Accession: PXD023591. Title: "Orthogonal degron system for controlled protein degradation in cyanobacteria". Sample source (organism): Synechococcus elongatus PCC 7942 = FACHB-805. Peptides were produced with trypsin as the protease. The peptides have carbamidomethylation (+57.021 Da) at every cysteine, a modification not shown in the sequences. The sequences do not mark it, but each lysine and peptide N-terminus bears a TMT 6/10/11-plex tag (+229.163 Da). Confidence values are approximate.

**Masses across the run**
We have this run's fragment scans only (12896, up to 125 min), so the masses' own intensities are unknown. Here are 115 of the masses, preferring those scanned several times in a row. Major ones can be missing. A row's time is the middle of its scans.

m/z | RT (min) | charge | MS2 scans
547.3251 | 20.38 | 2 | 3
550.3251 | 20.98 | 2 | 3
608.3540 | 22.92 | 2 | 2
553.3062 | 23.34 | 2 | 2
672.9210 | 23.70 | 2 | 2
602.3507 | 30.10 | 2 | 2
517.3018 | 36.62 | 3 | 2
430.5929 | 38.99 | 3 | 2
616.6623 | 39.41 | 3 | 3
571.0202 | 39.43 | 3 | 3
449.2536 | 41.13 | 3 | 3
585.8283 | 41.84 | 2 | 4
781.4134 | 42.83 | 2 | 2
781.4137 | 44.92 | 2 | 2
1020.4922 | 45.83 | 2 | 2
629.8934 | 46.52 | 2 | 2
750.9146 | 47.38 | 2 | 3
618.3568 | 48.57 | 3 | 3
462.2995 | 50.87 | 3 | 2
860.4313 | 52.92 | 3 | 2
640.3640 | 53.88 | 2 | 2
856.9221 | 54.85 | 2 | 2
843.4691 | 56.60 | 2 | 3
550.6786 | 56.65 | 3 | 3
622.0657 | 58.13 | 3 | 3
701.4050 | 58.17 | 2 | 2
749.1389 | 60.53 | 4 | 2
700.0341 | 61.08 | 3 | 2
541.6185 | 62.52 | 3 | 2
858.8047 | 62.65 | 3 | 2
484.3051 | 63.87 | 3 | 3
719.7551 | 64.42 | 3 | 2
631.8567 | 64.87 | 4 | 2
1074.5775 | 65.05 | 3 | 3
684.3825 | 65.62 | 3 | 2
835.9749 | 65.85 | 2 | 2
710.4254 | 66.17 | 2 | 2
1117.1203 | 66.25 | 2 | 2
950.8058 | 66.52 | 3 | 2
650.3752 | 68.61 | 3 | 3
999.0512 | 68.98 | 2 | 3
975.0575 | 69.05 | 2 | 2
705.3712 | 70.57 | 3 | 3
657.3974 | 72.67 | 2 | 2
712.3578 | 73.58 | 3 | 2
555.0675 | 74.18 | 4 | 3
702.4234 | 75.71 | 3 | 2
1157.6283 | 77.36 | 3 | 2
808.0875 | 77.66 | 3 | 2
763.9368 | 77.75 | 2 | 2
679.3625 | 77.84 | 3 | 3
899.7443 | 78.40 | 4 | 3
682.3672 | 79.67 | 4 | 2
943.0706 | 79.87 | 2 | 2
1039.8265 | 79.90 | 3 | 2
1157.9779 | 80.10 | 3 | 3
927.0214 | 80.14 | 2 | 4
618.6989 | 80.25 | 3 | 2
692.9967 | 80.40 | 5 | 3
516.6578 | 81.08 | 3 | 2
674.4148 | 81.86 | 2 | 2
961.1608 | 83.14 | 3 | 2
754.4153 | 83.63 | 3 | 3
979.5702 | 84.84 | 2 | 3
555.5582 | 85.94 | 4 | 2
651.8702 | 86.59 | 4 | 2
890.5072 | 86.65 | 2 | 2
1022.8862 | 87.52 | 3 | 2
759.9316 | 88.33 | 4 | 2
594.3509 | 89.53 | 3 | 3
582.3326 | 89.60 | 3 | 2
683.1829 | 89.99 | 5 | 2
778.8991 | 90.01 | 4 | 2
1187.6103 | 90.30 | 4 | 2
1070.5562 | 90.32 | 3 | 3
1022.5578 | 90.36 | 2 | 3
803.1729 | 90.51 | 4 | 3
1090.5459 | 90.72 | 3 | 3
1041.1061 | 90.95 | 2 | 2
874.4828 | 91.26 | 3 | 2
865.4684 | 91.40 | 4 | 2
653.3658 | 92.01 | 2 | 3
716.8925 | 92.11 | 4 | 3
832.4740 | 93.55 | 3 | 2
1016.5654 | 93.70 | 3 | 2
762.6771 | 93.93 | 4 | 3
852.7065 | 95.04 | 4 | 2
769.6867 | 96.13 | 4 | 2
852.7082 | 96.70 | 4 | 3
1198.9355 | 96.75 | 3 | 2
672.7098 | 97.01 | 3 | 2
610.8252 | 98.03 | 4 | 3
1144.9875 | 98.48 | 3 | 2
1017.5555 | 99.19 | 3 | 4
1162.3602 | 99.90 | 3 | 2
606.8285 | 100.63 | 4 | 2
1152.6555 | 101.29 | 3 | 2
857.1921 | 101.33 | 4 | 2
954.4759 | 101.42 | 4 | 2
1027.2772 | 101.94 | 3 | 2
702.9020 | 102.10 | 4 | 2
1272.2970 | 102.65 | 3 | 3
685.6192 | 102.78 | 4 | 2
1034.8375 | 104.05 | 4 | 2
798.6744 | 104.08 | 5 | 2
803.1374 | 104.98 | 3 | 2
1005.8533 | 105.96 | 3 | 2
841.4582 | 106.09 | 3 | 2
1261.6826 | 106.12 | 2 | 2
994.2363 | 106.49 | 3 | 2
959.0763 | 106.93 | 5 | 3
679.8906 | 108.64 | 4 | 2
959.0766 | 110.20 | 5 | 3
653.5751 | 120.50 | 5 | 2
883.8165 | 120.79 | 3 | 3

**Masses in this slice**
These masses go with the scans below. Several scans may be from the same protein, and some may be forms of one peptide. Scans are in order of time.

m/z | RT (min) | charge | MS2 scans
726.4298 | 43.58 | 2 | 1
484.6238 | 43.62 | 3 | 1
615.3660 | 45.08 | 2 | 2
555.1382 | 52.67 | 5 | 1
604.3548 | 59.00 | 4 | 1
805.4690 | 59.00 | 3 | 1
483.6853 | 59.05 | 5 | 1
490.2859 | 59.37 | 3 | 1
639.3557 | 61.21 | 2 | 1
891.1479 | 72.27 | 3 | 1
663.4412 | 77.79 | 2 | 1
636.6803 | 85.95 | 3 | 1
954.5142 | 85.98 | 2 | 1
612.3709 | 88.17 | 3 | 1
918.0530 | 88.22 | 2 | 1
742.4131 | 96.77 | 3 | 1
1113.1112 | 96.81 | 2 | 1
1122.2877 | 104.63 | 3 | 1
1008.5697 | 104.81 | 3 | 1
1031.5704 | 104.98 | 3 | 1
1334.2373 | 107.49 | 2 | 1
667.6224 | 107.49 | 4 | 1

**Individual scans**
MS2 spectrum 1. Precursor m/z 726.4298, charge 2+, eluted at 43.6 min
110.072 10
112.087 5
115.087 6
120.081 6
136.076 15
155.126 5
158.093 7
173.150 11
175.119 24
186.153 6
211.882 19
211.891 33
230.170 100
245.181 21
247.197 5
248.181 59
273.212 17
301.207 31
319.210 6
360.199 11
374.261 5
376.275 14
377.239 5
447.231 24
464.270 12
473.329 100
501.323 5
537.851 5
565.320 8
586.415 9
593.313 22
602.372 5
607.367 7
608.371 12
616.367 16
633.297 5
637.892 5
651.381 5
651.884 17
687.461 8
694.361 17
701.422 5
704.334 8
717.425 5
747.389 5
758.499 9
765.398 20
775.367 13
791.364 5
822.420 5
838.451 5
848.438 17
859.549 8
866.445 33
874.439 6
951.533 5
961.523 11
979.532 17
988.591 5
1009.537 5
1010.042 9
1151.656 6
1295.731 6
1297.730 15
Marked peaks: Y immonium 136.076, tag ion 230.170, a1 273.212, b1 301.207, y1 376.275, b2 464.270, y2 473.329, a3 565.320, y3 586.415, b3 593.313, y4 687.461, b4 694.361, precursor-H2O²⁺ 717.425, b5-H2O 747.389, y5 758.499, b5 765.398, a6 838.451, b6-H2O 848.438, y6 859.549, b6 866.445, a7 951.533, b7-H2O 961.523, b7 979.532, y7 988.591, y8 1151.656
Likeliest peptide: AYETATLPK
Estimated probability: 99%
Other possibilities: none

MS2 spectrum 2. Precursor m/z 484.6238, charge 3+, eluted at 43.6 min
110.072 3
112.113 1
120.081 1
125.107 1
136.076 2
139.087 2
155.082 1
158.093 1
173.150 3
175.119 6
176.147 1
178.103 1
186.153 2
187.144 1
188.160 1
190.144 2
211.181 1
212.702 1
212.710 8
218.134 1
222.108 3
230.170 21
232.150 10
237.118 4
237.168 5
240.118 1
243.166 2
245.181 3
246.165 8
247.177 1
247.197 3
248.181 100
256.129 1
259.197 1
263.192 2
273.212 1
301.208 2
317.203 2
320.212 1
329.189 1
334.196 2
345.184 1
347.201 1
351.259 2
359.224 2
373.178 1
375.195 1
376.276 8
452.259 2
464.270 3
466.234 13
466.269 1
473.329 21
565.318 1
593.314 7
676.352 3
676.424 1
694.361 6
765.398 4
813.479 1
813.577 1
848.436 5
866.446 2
The same neutral mass as scan 1, at another charge and at about the same time. The peaks in common include that scan's b1, b2, b3, b4, b5, b6, y1 and y2.
Marked peaks: Y immonium 136.076, tag ion 230.170, y2²⁺ 237.168, a1 273.212, b1 301.208, y1 376.276, b2 464.270, y2 473.329, a3 565.318, b3 593.314, b4-H2O 676.352, b4 694.361, b5 765.398, b6-H2O 848.436, b6 866.446
Likeliest peptide: AYETATLPK
Estimated probability: 99%
Other possibilities: none

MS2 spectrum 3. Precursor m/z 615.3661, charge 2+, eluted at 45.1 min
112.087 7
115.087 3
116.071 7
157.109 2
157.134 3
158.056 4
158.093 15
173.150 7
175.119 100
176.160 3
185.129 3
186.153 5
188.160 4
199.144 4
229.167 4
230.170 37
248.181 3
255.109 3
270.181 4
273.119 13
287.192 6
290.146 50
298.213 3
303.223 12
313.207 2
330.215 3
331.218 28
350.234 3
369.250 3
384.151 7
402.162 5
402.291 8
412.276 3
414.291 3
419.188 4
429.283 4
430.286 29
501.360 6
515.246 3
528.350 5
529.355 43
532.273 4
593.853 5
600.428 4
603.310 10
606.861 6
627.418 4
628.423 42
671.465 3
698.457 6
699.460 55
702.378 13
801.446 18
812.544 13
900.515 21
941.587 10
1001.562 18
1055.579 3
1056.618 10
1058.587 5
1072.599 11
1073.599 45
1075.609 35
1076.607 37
Marked peaks: R-NH3 immonium 112.087, y1-H2O 157.109, y1-NH3 158.093, y1 175.119, tag ion 230.170, y2-NH3 273.119, y2 290.146, y3-NH3 402.162, y3 419.188, y4-NH3 515.246, y4 532.273, y5 603.310, b3 627.418, b4 698.457
Likeliest peptide: QLRALEDR
Estimated probability: 99%
Other possibilities: none

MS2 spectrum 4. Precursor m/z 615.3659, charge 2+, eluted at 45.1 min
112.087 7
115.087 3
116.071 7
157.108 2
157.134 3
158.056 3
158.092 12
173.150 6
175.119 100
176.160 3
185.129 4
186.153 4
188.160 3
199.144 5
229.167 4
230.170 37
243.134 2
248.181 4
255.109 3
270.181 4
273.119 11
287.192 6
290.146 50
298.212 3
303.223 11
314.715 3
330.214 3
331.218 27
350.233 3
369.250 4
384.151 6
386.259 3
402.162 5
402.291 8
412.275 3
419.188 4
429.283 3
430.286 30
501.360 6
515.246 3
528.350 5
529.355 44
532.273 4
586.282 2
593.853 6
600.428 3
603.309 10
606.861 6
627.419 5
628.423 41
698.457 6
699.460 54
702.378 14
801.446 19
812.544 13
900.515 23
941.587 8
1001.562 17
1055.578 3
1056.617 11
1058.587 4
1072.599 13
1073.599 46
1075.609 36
The same precursor as scan 3 and at about the same time. Shared peaks include that scan's b3, b4, y1, y2, y3, y4 and y5.
Marked peaks: R-NH3 immonium 112.087, y1-H2O 157.108, y1-NH3 158.092, y1 175.119, tag ion 230.170, y2-NH3 273.119, y2 290.146, y3-NH3 402.162, y3 419.188, y4-NH3 515.246, y4 532.273, y5-NH3 586.282, y5 603.309, b3 627.419, b4 698.457
Likeliest peptide: QLRALEDR
Estimated probability: 99%
Other possibilities: none

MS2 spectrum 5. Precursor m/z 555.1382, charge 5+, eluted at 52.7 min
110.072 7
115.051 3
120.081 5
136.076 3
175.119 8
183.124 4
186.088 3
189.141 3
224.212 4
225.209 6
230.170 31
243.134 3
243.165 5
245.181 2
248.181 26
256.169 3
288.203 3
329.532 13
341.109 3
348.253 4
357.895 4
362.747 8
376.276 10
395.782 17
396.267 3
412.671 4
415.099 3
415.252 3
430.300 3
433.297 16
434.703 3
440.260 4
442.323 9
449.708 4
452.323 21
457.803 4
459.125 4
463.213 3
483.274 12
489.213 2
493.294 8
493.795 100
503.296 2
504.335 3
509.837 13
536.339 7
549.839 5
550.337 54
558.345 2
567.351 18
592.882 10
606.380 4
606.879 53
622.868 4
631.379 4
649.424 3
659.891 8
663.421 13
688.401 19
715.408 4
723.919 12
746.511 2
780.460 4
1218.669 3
Marked peaks: H immonium 110.072, int GG 115.051, F immonium 120.081, int GQ 186.088, tag ion 230.170, b4³⁺ 329.532, b2²⁺ 362.747, y1 376.276, y3²⁺ 395.782, y2 433.297, y8³⁺ 440.260, y4²⁺ 452.323, b4²⁺ 493.795, y5²⁺ 509.837, b5²⁺ 550.337, y6²⁺ 567.351, b6²⁺ 606.879, y7-NH3²⁺ 622.868, y7²⁺ 631.379, y8²⁺ 659.891, b7²⁺ 663.421, y9²⁺ 688.401, y10-NH3²⁺ 715.408, y10²⁺ 723.919, y11²⁺ 780.460
Likeliest peptide: KHFDILLAGGQDDLKGK
Estimated probability: 99%
Other possibilities: none

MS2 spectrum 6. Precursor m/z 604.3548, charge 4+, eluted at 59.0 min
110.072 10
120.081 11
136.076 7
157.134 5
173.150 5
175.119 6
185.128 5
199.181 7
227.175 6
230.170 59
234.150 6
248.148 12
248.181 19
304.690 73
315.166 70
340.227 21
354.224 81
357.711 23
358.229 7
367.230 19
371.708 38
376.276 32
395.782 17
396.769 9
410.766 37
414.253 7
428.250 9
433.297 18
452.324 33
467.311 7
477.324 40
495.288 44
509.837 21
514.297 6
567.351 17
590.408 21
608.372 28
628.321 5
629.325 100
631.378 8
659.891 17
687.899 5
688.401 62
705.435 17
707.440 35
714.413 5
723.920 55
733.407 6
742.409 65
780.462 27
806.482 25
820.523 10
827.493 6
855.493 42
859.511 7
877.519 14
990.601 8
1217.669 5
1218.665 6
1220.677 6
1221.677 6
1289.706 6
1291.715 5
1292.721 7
Relative to scan 5, this peptide measures about 357.26 Da lighter. Shared peaks include that scan's y4²⁺, y5²⁺, y6²⁺, y7²⁺, y8²⁺, y9²⁺, y10²⁺ and y11²⁺. Shifted by that mass, divided by the ion's charge: scan 5's b4²⁺ to 315.166 (b3²⁺ here), b5²⁺ to 371.708 (b4²⁺ here), b6²⁺ to 428.250 (b5²⁺ here).
Marked peaks: H immonium 110.072, F immonium 120.081, int LA-CO 157.134, int LA 185.128, int IL-CO 199.181, int IL 227.175, tag ion 230.170, b3²⁺ 315.166, y5³⁺ 340.227, b1 367.230, b4²⁺ 371.708, y1 376.276, y3²⁺ 395.782, b5²⁺ 428.250, y2 433.297, y4²⁺ 452.324, y5²⁺ 509.837, b2 514.297, y6²⁺ 567.351, b3 629.325, y7²⁺ 631.378, y8²⁺ 659.891, y9²⁺ 688.401, a4 714.413, y10²⁺ 723.920, b4 742.409, y11²⁺ 780.462, a5 827.493, b5 855.493
Likeliest peptide: HFDILLAGGQDDLKGK
Estimated probability: 99%
Other possibilities: none

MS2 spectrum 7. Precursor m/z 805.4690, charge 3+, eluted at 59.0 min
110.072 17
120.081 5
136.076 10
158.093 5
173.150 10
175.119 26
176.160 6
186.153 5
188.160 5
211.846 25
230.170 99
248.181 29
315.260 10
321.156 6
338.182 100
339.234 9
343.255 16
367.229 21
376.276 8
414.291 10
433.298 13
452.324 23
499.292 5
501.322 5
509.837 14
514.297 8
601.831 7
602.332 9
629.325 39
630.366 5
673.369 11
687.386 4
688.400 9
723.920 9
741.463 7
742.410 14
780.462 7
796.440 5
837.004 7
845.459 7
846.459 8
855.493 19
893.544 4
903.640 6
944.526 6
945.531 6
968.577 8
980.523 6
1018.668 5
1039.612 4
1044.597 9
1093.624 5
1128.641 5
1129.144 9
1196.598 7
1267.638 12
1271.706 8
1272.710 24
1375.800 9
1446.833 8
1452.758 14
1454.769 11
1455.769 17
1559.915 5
The same neutral mass as scan 6, at another charge and at about the same time. Shared peaks include that scan's b5, y1, y2, y4²⁺, y5²⁺, y9²⁺, y10²⁺ and y11²⁺.
Marked peaks: H immonium 110.072, F immonium 120.081, tag ion 230.170, a1 339.234, b1 367.229, y1 376.276, y2 433.298, y4²⁺ 452.324, y5-NH3²⁺ 501.322, y5²⁺ 509.837, b2 514.297, b3 629.325, y9²⁺ 688.400, y10²⁺ 723.920, b4 742.410, y11²⁺ 780.462, y12²⁺ 837.004, b5 855.493, y13²⁺ 893.544, y4 903.640, b6 968.577, y5 1018.668, b7 1039.612, y9 1375.800, y10 1446.833, y11 1559.915
Likeliest peptide: HFDILLAGGQDDLKGK
Estimated probability: 99%
Other possibilities: none
Probably co-isolated: LASEGASVVIDYR (2+), giving y1 175.119, y2 338.182, b2 414.291, b4 630.366, b5 687.386, b7 845.459, b8 944.526, b11 1271.706

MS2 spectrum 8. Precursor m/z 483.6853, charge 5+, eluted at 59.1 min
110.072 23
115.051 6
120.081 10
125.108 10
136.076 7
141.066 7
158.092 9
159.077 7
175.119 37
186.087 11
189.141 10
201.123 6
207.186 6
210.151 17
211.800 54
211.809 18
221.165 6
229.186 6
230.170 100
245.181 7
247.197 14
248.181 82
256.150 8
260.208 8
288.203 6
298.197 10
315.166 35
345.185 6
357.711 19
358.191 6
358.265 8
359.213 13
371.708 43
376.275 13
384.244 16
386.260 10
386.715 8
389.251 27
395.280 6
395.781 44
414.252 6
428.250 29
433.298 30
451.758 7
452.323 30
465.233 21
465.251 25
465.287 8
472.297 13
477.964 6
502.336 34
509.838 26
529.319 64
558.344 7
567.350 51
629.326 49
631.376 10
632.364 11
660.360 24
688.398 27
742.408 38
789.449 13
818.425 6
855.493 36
The same neutral mass as scan 6, in a different charge state and at about the same time. Recurring here: that scan's y1, y2, y3²⁺, y4²⁺, y5²⁺, y6²⁺, y7²⁺ and y9²⁺.
Marked peaks: H immonium 110.072, F immonium 120.081, int AGG 186.087, tag ion 230.170, b3²⁺ 315.166, y1-H2O 358.265, b4²⁺ 371.708, y1 376.275, y3²⁺ 395.781, b5²⁺ 428.250, y2 433.298, y4²⁺ 452.323, y5²⁺ 509.838, y6²⁺ 567.350, b3 629.326, y7²⁺ 631.376, y9²⁺ 688.398, b4 742.408, b5 855.493
Likeliest peptide: HFDILLAGGQDDLKGK
Estimated probability: 99%
Other possibilities: none

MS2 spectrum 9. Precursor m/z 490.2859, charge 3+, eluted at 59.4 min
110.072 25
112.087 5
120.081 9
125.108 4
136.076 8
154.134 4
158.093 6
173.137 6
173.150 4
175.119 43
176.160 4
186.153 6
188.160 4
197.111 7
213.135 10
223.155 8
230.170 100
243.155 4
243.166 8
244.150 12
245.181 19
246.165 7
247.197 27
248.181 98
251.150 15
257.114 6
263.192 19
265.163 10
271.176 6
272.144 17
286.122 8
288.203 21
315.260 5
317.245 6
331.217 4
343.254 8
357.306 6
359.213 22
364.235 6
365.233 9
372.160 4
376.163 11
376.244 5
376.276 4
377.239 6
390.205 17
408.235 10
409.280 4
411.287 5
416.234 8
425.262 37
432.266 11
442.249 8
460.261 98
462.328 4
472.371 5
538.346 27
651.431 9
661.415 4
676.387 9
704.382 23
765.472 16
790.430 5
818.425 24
Marked peaks: H immonium 110.072, R-NH3 immonium 112.087, F immonium 120.081, y1-NH3 158.093, y1 175.119, y3²⁺ 213.135, int IH-CO 223.155, tag ion 230.170, int IH 251.150, y2-NH3 271.176, y2 288.203, a1 331.217, b1 359.213, int LIH 364.235, y3-NH3 408.235, y3 425.262, a2 432.266, b2-H2O 442.249, b2 460.261, y4 538.346, y5 651.431, a4 676.387, b4 704.382, y6 765.472, a5 790.430, b5 818.425
Likeliest peptide: ETPFNLIHLR
Estimated probability: 99%
Other possibilities: none

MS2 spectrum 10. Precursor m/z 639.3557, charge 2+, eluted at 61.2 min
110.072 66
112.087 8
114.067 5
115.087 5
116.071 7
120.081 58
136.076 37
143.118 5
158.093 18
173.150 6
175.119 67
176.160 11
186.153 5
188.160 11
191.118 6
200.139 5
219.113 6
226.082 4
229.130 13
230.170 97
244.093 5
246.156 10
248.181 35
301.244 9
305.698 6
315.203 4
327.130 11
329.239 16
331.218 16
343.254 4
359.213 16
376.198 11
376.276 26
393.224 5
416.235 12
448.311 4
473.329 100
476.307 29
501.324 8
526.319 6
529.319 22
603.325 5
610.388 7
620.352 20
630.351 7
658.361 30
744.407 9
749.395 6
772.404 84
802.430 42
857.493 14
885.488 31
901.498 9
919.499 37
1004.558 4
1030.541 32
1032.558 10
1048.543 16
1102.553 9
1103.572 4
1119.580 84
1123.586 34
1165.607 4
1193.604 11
Marked peaks: R-NH3 immonium 112.087, F immonium 120.081, y1-NH3 158.093, y1 175.119, y2-NH3 229.130, tag ion 230.170, y2 246.156, a1 331.218, b1 359.213, y3-NH3 376.198, y3 393.224, b2 416.235, a3 501.324, b3 529.319, y5-NH3 603.325, y5 620.352, precursor-H2O²⁺ 630.351, b4 658.361, a5 744.407, y6 749.395, b5 772.404, a6 857.493, b6 885.488, y8 919.499, a7 1004.558, b7 1032.558
Likeliest peptide: EGLENIFAR
Estimated probability: 99%
Other possibilities: none
Probably co-isolated: VFPGGDVEYLHPK (3+), giving y1 376.276, y2 473.329, b2 476.307, y3 610.388, b6 802.430, b7 901.498, b8 1030.541, b9 1193.604

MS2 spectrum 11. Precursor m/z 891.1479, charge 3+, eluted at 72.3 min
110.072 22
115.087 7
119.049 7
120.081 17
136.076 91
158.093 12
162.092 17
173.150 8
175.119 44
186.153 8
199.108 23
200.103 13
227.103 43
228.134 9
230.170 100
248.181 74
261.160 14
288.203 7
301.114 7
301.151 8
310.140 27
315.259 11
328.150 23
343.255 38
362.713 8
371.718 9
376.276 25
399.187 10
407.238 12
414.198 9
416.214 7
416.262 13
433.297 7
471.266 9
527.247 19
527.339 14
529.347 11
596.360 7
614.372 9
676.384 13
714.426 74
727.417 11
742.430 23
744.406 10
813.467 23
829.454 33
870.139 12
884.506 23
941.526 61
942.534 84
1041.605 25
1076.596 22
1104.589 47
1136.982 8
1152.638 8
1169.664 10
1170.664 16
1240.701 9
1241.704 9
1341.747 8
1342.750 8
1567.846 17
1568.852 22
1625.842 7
Marked peaks: Y immonium 136.076, y1-NH3 158.093, y1 175.119, int PE-CO 199.108, int QA 200.103, int PE 227.103, int QV 228.134, tag ion 230.170, y2 288.203, int DGQ 301.114, int TAQ 301.151, int PET-H2O 310.140, a1 315.259, int PET 328.150, b1 343.255, int PETA 399.187, int IDGQ 414.198, y3 416.262, int PETAQ 527.247, b3 527.339, y4 529.347, b4-H2O 596.360, b4 614.372, y6 714.426, b5 742.430, b6 813.467, y7 829.454, b7 884.506, b8 941.526, y8 942.534, y9 1041.605, a9 1076.596, b9 1104.589, y10-NH3 1152.638, y10 1169.664, y11 1240.701, y11 13C 1241.704, y12 1341.747, y12 13C 1342.750, y14 1567.846, y14 13C 1568.852
Likeliest peptide: LPSSQAAGYPETAQVIDGQIQIR
Estimated probability: 99%
Other possibilities: none

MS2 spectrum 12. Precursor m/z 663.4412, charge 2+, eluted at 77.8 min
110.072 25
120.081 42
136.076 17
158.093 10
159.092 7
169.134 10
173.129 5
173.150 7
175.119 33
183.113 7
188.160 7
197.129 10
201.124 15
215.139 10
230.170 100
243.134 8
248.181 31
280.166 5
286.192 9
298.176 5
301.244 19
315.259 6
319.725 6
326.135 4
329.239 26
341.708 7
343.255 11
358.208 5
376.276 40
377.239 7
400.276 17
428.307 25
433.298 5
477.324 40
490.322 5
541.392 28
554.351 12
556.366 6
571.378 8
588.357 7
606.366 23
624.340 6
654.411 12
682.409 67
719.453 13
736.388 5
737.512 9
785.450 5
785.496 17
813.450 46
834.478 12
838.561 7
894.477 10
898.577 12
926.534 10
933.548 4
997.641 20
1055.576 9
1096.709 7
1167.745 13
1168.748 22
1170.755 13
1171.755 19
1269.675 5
Marked peaks: y1-NH3 158.093, y1 175.119, tag ion 230.170, int PVT-H2O 280.166, int PVT 298.176, a1 301.244, b1 329.239, y3-NH3 358.208, b2 428.307, y9-H2O²⁺ 490.322, b3 541.392, b5 737.512, y7 785.496, b6 838.561, y8 898.577, y9 997.641
Likeliest peptide: VVLPVTLSLR
Estimated probability: 99%
Other possibilities: none

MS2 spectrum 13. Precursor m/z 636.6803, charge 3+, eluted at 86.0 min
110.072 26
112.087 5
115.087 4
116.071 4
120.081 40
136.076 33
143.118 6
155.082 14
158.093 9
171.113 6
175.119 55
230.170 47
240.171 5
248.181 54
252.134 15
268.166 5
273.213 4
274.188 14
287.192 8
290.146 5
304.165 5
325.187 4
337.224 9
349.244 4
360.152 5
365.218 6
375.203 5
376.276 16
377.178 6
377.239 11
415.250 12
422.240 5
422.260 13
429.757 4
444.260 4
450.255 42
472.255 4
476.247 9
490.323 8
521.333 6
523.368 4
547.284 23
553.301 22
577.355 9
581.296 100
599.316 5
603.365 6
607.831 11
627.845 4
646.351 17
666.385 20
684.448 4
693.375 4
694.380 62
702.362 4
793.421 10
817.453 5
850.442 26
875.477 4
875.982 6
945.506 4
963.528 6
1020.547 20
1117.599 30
Marked peaks: R-NH3 immonium 112.087, F immonium 120.081, Y immonium 136.076, int GL-CO 143.118, int PG 155.082, y1-NH3 158.093, int GL 171.113, y1 175.119, tag ion 230.170, int PPG 252.134, int PGL 268.166, b1 287.192, y2 290.146, int GFV 304.165, int PGLG 325.187, y3-NH3 360.152, int IPPG 365.218, int GLGF 375.203, y3 377.178, int PPGLG 422.240, a2 422.260, b2 450.255, int PGLGF 472.255, y4 476.247, y5 547.284, a3 553.301, b3 581.296, y12-NH3²⁺ 599.316, y12²⁺ 607.831, y6 646.351, a4 666.385, b4 694.380, y7 793.421, y8 850.442, b7 945.506, y9 963.528, y10 1020.547, y11 1117.599
Likeliest peptide: GYMIPPGLGFVAVSDR
Estimated probability: 99%
Other possibilities: none

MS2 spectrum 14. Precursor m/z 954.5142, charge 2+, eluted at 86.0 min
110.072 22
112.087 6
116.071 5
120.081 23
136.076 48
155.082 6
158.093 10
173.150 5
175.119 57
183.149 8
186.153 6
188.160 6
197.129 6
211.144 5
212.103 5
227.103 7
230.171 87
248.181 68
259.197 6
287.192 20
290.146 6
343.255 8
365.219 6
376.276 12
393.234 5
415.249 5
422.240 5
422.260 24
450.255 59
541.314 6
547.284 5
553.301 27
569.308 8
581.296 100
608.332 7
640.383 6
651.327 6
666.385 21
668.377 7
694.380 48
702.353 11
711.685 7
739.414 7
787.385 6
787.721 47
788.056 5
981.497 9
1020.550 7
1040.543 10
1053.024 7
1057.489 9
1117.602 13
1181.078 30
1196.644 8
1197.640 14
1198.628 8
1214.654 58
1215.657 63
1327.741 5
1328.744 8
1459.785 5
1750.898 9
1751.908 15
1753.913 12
The same neutral mass as scan 13, in a different charge state and at about the same time. Shared peaks include scan 13's b2, b3, b4, y1, y2, y5, y10 and y11.
Marked peaks: R-NH3 immonium 112.087, F immonium 120.081, Y immonium 136.076, int PG 155.082, y1-NH3 158.093, y1 175.119, int IP-CO 183.149, int IP 211.144, tag ion 230.171, a1 259.197, b1 287.192, y2 290.146, int IPPG 365.219, int PPGLG 422.240, a2 422.260, b2 450.255, y5 547.284, a3 553.301, int PPGLGF 569.308, b3 581.296, a4 666.385, b4 694.380, y10 1020.550, y11 1117.602, y12-H2O 1196.644, y12 1214.654, y12 13C 1215.657, y13 1327.741, y13 13C 1328.744
Likeliest peptide: GYMIPPGLGFVAVSDR
Estimated probability: 99%
Other possibilities: none

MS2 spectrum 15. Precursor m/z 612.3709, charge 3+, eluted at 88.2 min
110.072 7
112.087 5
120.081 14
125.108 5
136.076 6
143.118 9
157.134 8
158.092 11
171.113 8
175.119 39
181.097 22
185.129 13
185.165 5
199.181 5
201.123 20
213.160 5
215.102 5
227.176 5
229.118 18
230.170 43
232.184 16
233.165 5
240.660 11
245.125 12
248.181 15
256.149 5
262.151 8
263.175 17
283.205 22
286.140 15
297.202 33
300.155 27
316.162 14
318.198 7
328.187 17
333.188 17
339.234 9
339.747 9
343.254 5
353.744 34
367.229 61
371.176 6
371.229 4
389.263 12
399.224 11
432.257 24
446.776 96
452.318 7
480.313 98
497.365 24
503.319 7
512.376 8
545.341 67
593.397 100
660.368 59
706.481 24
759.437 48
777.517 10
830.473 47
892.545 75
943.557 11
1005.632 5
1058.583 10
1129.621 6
Marked peaks: H immonium 110.072, R-NH3 immonium 112.087, int AV-CO 143.118, int LA-CO 157.134, y1-NH3 158.092, int AV 171.113, y1 175.119, int LA 185.129, int LV-CO 185.165, int LL-CO 199.181, int DL-CO 201.123, int LV 213.160, int VD 215.102, int LL 227.176, int DL 229.118, tag ion 230.170, b2²⁺ 240.660, y2-NH3 245.125, y2 262.151, int AVD 286.140, b3²⁺ 297.202, int LAD 300.155, y3-NH3 316.162, int VDL 328.187, y3 333.188, a1 339.234, b4²⁺ 353.744, b1 367.229, int LVAS 371.229, b5²⁺ 389.263, int DLAV 399.224, y4 432.257, b6²⁺ 446.776, a2 452.318, b2 480.313, b7²⁺ 503.319, y5 545.341, b3 593.397, y6 660.368, b4 706.481, y7 759.437, b5 777.517, y8 830.473, b6 892.545, y9 943.557, b7 1005.632, y10 1058.583, y11 1129.621
Likeliest peptide: HLLLADLAVDLVASR
Estimated probability: 99%
Other possibilities: none

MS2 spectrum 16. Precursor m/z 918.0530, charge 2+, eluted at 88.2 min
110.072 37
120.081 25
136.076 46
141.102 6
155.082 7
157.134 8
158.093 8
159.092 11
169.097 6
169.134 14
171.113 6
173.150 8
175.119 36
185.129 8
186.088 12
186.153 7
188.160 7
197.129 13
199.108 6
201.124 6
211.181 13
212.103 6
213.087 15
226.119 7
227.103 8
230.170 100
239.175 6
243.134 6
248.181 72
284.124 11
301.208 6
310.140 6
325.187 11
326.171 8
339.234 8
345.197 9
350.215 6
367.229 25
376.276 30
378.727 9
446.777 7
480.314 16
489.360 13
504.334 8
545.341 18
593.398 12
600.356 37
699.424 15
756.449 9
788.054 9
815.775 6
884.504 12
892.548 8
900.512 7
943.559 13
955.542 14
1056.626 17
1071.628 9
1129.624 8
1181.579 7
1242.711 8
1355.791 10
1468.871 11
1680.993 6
The same neutral mass as scan 15, in a different charge state and at about the same time. Recurring here: that scan's b1, b2, b3, b6, y1, y5, y9 and y11.
Marked peaks: H immonium 110.072, y1-NH3 158.093, y1 175.119, tag ion 230.170, a1 339.234, b1 367.229, b2 480.314, y5 545.341, b3 593.398, b6 892.548, y9 943.559, y11 1129.624, y12 1242.711, y13 1355.791, y14 1468.871
Likeliest peptide: HLLLADLAVDLVASR
Estimated probability: 99%
Other possibilities: none

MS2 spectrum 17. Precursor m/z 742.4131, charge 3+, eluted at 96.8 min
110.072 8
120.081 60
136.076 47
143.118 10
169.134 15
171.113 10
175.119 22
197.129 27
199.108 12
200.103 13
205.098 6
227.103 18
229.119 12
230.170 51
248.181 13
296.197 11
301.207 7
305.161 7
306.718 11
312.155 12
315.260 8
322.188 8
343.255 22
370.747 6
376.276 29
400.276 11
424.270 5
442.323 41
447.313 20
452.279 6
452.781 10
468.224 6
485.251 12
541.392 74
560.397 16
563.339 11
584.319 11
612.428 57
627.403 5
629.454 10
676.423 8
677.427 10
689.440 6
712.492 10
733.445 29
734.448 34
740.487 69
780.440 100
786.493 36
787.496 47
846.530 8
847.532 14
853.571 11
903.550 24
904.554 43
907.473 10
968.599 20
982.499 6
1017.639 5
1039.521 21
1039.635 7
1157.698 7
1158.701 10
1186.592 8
Marked peaks: F immonium 120.081, Y immonium 136.076, int VA-CO 143.118, int PV-CO 169.134, int VA 171.113, y1 175.119, int PV 197.129, int AQ 200.103, int FG 205.098, int ID 229.119, tag ion 230.170, int PVV 296.197, y2-NH3 305.161, int DPV 312.155, a1 315.260, y2 322.188, b1 343.255, b2 442.323, y3-NH3 468.224, y3 485.251, b3 541.392, y4 584.319, b4 612.428, a5 712.492, b5 740.487, y6 780.440, b6 853.571, b7 968.599, y8 982.499, y9 1039.521, b8 1039.635, y10 1186.592
Likeliest peptide: LVVAQIDAFGSDPVVYFR
Estimated probability: 99%
Other possibilities: none
Probably co-isolated: AVYLGIGLASYVPELAK (3+), giving y1 376.276, b2 400.276, y2 447.313, y3 560.397, b3 563.339, b4 676.423, y4 689.440, b5 733.445, y5 786.493, b6 846.530, b7 903.550

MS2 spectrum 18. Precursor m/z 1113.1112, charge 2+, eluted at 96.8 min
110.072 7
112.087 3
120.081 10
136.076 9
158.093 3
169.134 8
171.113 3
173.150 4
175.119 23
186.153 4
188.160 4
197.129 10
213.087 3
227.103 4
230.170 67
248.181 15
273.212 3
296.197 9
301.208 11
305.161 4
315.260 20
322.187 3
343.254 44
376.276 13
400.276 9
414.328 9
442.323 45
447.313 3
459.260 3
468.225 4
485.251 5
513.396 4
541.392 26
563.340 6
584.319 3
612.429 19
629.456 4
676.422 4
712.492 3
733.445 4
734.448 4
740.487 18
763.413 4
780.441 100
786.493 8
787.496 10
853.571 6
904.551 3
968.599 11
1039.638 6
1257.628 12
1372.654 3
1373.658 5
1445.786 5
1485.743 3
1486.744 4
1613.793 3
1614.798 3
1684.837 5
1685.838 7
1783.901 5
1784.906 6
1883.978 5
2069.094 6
The same neutral mass as scan 17, in a different charge state and at about the same time. Recurring here: that scan's b6, b7, b8, y1, y2, y3, y4 and y6.
Marked peaks: R-NH3 immonium 112.087, F immonium 120.081, Y immonium 136.076, y1-NH3 158.093, int PV-CO 169.134, int VA 171.113, y1 175.119, int PV 197.129, int DP 213.087, tag ion 230.170, int PVV 296.197, y2-NH3 305.161, a1 315.260, y2 322.187, b1 343.254, a2 414.328, b2 442.323, int PVVY 459.260, y3-NH3 468.225, y3 485.251, a3 513.396, b3 541.392, y4 584.319, b4 612.429, a5 712.492, b5 740.487, y6-NH3 763.413, y6 780.441, b6 853.571, b7 968.599, b8 1039.638, y11 1257.628, y12 1372.654, y12 13C 1373.658, b12 1445.786, y13 1485.743, y13 13C 1486.744, y14 1613.793, y14 13C 1614.798, y15 1684.837, y15 13C 1685.838, y16 1783.901, y16 13C 1784.906
Likeliest peptide: LVVAQIDAFGSDPVVYFR
Estimated probability: 99%
Other possibilities: none
Probably co-isolated: AVYLGIGLASYVPELAK (2+), giving y1 376.276, b2 400.276, y2 447.313, b3 563.340, b4 676.422, b5 733.445, y5 786.493

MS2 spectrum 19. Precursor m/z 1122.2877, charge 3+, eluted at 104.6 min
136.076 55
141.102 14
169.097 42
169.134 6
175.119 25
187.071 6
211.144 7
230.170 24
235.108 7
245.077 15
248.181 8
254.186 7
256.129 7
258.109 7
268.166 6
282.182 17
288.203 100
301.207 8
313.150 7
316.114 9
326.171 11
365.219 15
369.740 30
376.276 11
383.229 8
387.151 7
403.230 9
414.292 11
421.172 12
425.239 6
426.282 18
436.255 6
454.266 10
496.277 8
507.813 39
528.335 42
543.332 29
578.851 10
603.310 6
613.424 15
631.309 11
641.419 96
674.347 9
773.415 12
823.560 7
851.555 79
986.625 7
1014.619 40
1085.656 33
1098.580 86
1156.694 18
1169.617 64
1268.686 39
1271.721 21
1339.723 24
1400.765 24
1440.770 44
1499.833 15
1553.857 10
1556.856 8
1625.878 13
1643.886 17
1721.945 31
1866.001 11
Marked peaks: Y immonium 136.076, int PA-CO 141.102, int PA 169.097, y1 175.119, int AD 187.071, int LP 211.144, tag ion 230.170, int YA 235.108, int DE 245.077, int SPA 256.129, int AAD 258.109, int VAP 268.166, int PAI 282.182, y2 288.203, b1 301.207, int GSPA 313.150, int ADE 316.114, int PVE 326.171, int PAIT 383.229, int AADE 387.151, y3 403.230, b2 414.292, int YAAD 421.172, int PVEV 425.239, int PAITA 454.266, int PVEVA 496.277, b3 528.335, y5 603.310, a4 613.424, int PLYAAD 631.309, b4 641.419, y6 674.347, y7 773.415, a6 823.560, b6 851.555, a7 986.625, b7 1014.619, b8 1085.656, y10 1098.580, b9 1156.694, y11 1169.617, y12 1268.686, b10 1271.721, y13 1339.723, b11 1400.765, y14 1440.770, b12 1499.833, y15 1553.857, b13 1556.856, b14-H2O 1625.878, b14 1643.886, y17 1721.945, y19 1866.001
Likeliest peptide: ALNLPLYAADEVGSPAITAVAPVEVAAEDIR
Estimated probability: 90%
Other possibilities: none

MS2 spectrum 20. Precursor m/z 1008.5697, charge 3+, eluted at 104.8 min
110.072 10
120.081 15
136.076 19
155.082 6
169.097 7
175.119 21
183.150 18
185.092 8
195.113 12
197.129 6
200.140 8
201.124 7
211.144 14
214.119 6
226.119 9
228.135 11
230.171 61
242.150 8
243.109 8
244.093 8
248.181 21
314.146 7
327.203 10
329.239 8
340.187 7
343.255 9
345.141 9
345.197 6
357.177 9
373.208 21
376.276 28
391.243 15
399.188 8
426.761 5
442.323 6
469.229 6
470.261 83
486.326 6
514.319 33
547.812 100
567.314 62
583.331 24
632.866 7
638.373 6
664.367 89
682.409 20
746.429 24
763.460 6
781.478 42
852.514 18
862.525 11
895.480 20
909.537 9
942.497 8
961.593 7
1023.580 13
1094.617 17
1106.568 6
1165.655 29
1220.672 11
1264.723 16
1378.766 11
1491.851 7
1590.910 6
Marked peaks: int PA 169.097, int PS 185.092, int PP 195.113, int NI-CO 200.140, int VT 201.124, int VN 214.119, int QP 226.119, int NI 228.135, tag ion 230.171, int QI 242.150, int AGN 243.109, int DQ 244.093, int AGNA 314.146, int VNI 327.203, b1 329.239, int TDQ 345.141, int DQI 357.177, y4 373.208, y5 470.261, a3 486.326, b3 514.319, y6 567.314, y7 664.367, b5 682.409, b6-H2O 763.460, b6 781.478, b7 852.514, b8 909.537, b9 1023.580, b10 1094.617, b11 1165.655, b12 1264.723, b13 1378.766, b14 1491.851, b15 1590.910
Likeliest peptide: VGQPAVAGNAAVNIVTDQILQAPPPPSGI
Estimated probability: 99%
Other possibilities: none

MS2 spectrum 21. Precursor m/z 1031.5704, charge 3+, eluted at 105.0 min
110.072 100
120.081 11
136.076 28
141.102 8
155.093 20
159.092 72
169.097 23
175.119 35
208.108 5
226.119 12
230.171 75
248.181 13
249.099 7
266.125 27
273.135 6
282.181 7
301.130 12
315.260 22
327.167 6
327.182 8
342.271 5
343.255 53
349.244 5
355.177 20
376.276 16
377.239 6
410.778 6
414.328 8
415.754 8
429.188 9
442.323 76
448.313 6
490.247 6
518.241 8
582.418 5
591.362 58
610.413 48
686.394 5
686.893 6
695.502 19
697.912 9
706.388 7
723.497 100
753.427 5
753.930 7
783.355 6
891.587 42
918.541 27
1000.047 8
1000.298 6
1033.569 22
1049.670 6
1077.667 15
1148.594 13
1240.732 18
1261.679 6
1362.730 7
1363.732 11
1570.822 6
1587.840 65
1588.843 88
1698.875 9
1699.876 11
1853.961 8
Marked peaks: H immonium 110.072, F immonium 120.081, Y immonium 136.076, int PA-CO 141.102, W immonium 159.092, int PA 169.097, y1 175.119, int QP 226.119, tag ion 230.171, int HQ 266.125, int YH-CO 273.135, int PAI 282.181, int YH 301.130, a1 315.260, int PQT 327.167, b1 343.255, int PAW 355.177, a2 414.328, int YHQ 429.188, b2 442.323, int PAWY 518.241, a4 582.418, y5 591.362, b4 610.413, a5 695.502, y6 706.388, b5 723.497, b11²⁺ 753.427, b11²⁺ 13C 753.930, int PAWYHQ 783.355, b7 891.587, y8 918.541, y9 1033.569, a8 1049.670, b8 1077.667, y10 1148.594, b9 1240.732, y11 1261.679, y12 1362.730, y12 13C 1363.732, y14-NH3 1570.822, y14 1587.840, y14 13C 1588.843, y15-NH3 1698.875, y15-NH3 13C 1699.876
Likeliest peptide: IVPAIPAWYHQPQTIDDLVDFVVAR
Estimated probability: 99%
Other possibilities: none

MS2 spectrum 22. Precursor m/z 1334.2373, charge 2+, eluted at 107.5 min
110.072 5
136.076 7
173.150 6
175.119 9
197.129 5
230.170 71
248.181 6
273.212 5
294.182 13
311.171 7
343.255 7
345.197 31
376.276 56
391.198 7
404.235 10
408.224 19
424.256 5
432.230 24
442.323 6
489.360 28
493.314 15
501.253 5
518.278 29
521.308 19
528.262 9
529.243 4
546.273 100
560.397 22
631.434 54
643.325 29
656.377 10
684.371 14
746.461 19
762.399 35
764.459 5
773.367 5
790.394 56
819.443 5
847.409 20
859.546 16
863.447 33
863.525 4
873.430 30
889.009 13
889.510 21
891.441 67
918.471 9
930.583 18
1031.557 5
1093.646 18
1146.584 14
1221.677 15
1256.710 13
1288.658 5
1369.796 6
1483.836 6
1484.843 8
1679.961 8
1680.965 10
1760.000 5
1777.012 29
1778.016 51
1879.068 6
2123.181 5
Marked peaks: Y immonium 136.076, int PV 197.129, tag ion 230.170, int PPV 294.182, int PVN 311.171, b1 345.197, y1 376.276, int NLY 391.198, a2 404.235, int PPVN 408.224, int PVNL 424.256, b2 432.230, y2 489.360, a3 518.278, int PPVNL 521.308, b3-H2O 528.262, b3-NH3 529.243, b3 546.273, y3 560.397, y4 631.434, b4 643.325, int PPVNLY 684.371, y5 746.461, a5 762.399, b5-NH3 773.367, b5 790.394, y6 859.546, a6 863.447, b6-H2O 873.430, y14²⁺ 889.009, y14²⁺ 13C 889.510, b6 891.441, y7 930.583, y8 1093.646, y9 1256.710, y10 1369.796, y11 1483.836, y11 13C 1484.843, y13 1679.961, y13 13C 1680.965, y14 1777.012, y14 13C 1778.016
Likeliest peptide: DSNPFTPPVNLYYALDAALK
Estimated probability: 90%
Other possibilities: none

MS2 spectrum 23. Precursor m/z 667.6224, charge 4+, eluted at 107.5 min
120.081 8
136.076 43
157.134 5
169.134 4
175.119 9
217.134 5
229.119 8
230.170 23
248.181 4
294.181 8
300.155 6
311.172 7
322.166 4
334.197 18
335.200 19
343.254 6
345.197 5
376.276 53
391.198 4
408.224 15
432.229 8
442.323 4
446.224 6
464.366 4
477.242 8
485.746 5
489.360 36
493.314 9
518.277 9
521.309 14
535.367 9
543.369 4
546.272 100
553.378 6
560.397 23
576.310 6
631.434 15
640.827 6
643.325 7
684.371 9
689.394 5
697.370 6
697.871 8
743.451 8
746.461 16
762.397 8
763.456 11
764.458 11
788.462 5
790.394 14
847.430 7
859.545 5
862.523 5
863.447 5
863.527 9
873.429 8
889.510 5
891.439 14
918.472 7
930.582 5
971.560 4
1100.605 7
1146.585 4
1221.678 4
Same neutral mass as scan 22, at another charge and at about the same time. Shared peaks include scan 22's b6, y1, y2, y3, y4, y5, y6 and y7.
Marked peaks: F immonium 120.081, Y immonium 136.076, int LD 229.119, tag ion 230.170, int PPV 294.181, int ALD 300.155, int PVN 311.172, b1 345.197, y1 376.276, int NLY 391.198, int PPVN 408.224, b2 432.229, y2 489.360, a3 518.277, int PPVNL 521.309, y3-NH3 543.369, b3 546.272, y3 560.397, y4 631.434, b4 643.325, int PPVNLY 684.371, y5 746.461, a5 762.397, b5 790.394, y6 859.545, a6 863.447, b6-H2O 873.429, b6 891.439, y7 930.582
Likeliest peptide: DSNPFTPPVNLYYALDAALK
Estimated probability: 90%
Other possibilities: none

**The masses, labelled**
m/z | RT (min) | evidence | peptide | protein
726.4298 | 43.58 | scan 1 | AYETATLPK | Serine--glyoxylate transaminase (Q31RU6)
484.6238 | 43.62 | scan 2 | AYETATLPK | Serine--glyoxylate transaminase (Q31RU6)
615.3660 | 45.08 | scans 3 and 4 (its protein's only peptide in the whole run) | QLRALEDR | Phasin family protein (Q31KN4) (rests on one peptide)
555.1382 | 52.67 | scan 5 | KHFDILLAGGQDDLKGK | Serine--glyoxylate transaminase (Q31RU6)
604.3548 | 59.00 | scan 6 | HFDILLAGGQDDLKGK | Serine--glyoxylate transaminase (Q31RU6)
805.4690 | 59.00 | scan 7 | HFDILLAGGQDDLKGK | Serine--glyoxylate transaminase (Q31RU6)
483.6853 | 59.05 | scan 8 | HFDILLAGGQDDLKGK | Serine--glyoxylate transaminase (Q31RU6)
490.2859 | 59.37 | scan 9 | ETPFNLIHLR | ubiX
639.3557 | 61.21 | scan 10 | EGLENIFAR | Serine--glyoxylate transaminase (Q31RU6)
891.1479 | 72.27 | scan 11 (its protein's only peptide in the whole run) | LPSSQAAGYPETAQVIDGQIQIR | minC (rests on one peptide)
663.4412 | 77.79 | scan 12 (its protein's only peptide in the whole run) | VVLPVTLSLR | Uncharacterized protein SED0012 (Q8KPU6) (rests on one peptide)
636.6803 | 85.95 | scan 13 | GYMIPPGLGFVAVSDR | Serine--glyoxylate transaminase (Q31RU6)
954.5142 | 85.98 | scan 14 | GYMIPPGLGFVAVSDR | Serine--glyoxylate transaminase (Q31RU6)
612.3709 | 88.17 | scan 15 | HLLLADLAVDLVASR | ubiX
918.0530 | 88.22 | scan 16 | HLLLADLAVDLVASR | ubiX
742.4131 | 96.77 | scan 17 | LVVAQIDAFGSDPVVYFR | Lipoprotein (Q31RW9)
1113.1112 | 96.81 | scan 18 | LVVAQIDAFGSDPVVYFR | Lipoprotein (Q31RW9)
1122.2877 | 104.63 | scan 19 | ALNLPLYAADEVGSPAITAVAPVEVAAEDIR | Serine--glyoxylate transaminase (Q31RU6)
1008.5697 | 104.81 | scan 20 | VGQPAVAGNAAVNIVTDQILQAPPPPSGI | Lipoprotein (Q31RW9)
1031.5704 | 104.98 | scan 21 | IVPAIPAWYHQPQTIDDLVDFVVAR | ubiX
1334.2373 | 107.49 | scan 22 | DSNPFTPPVNLYYALDAALK | Serine--glyoxylate transaminase (Q31RU6)
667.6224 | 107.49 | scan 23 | DSNPFTPPVNLYYALDAALK | Serine--glyoxylate transaminase (Q31RU6)

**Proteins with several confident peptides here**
- Scans 1, 2, 5, 6, 7, 8, 10, 13, 14, 19, 22 and 23: 7 peptides of Serine--glyoxylate transaminase (Synpcc7942_0191, Q31RU6). These scans cover residues 194-209, 213-221, 236-255, 260-268, 282-312 and 317-333 of its 382 residues.
- Scans 9, 15, 16 and 21: 3 peptides of Flavin prenyltransferase UbiX (ubiX, Q31LX9). These scans cover residues 28-42, 143-152 and 164-188 of its 212 residues.
- Scans 17, 18 and 20: 2 peptides of Lipoprotein (Synpcc7942_0168, Q31RW9). These scans cover residues 170-187 and 199-227 of its 227 residues.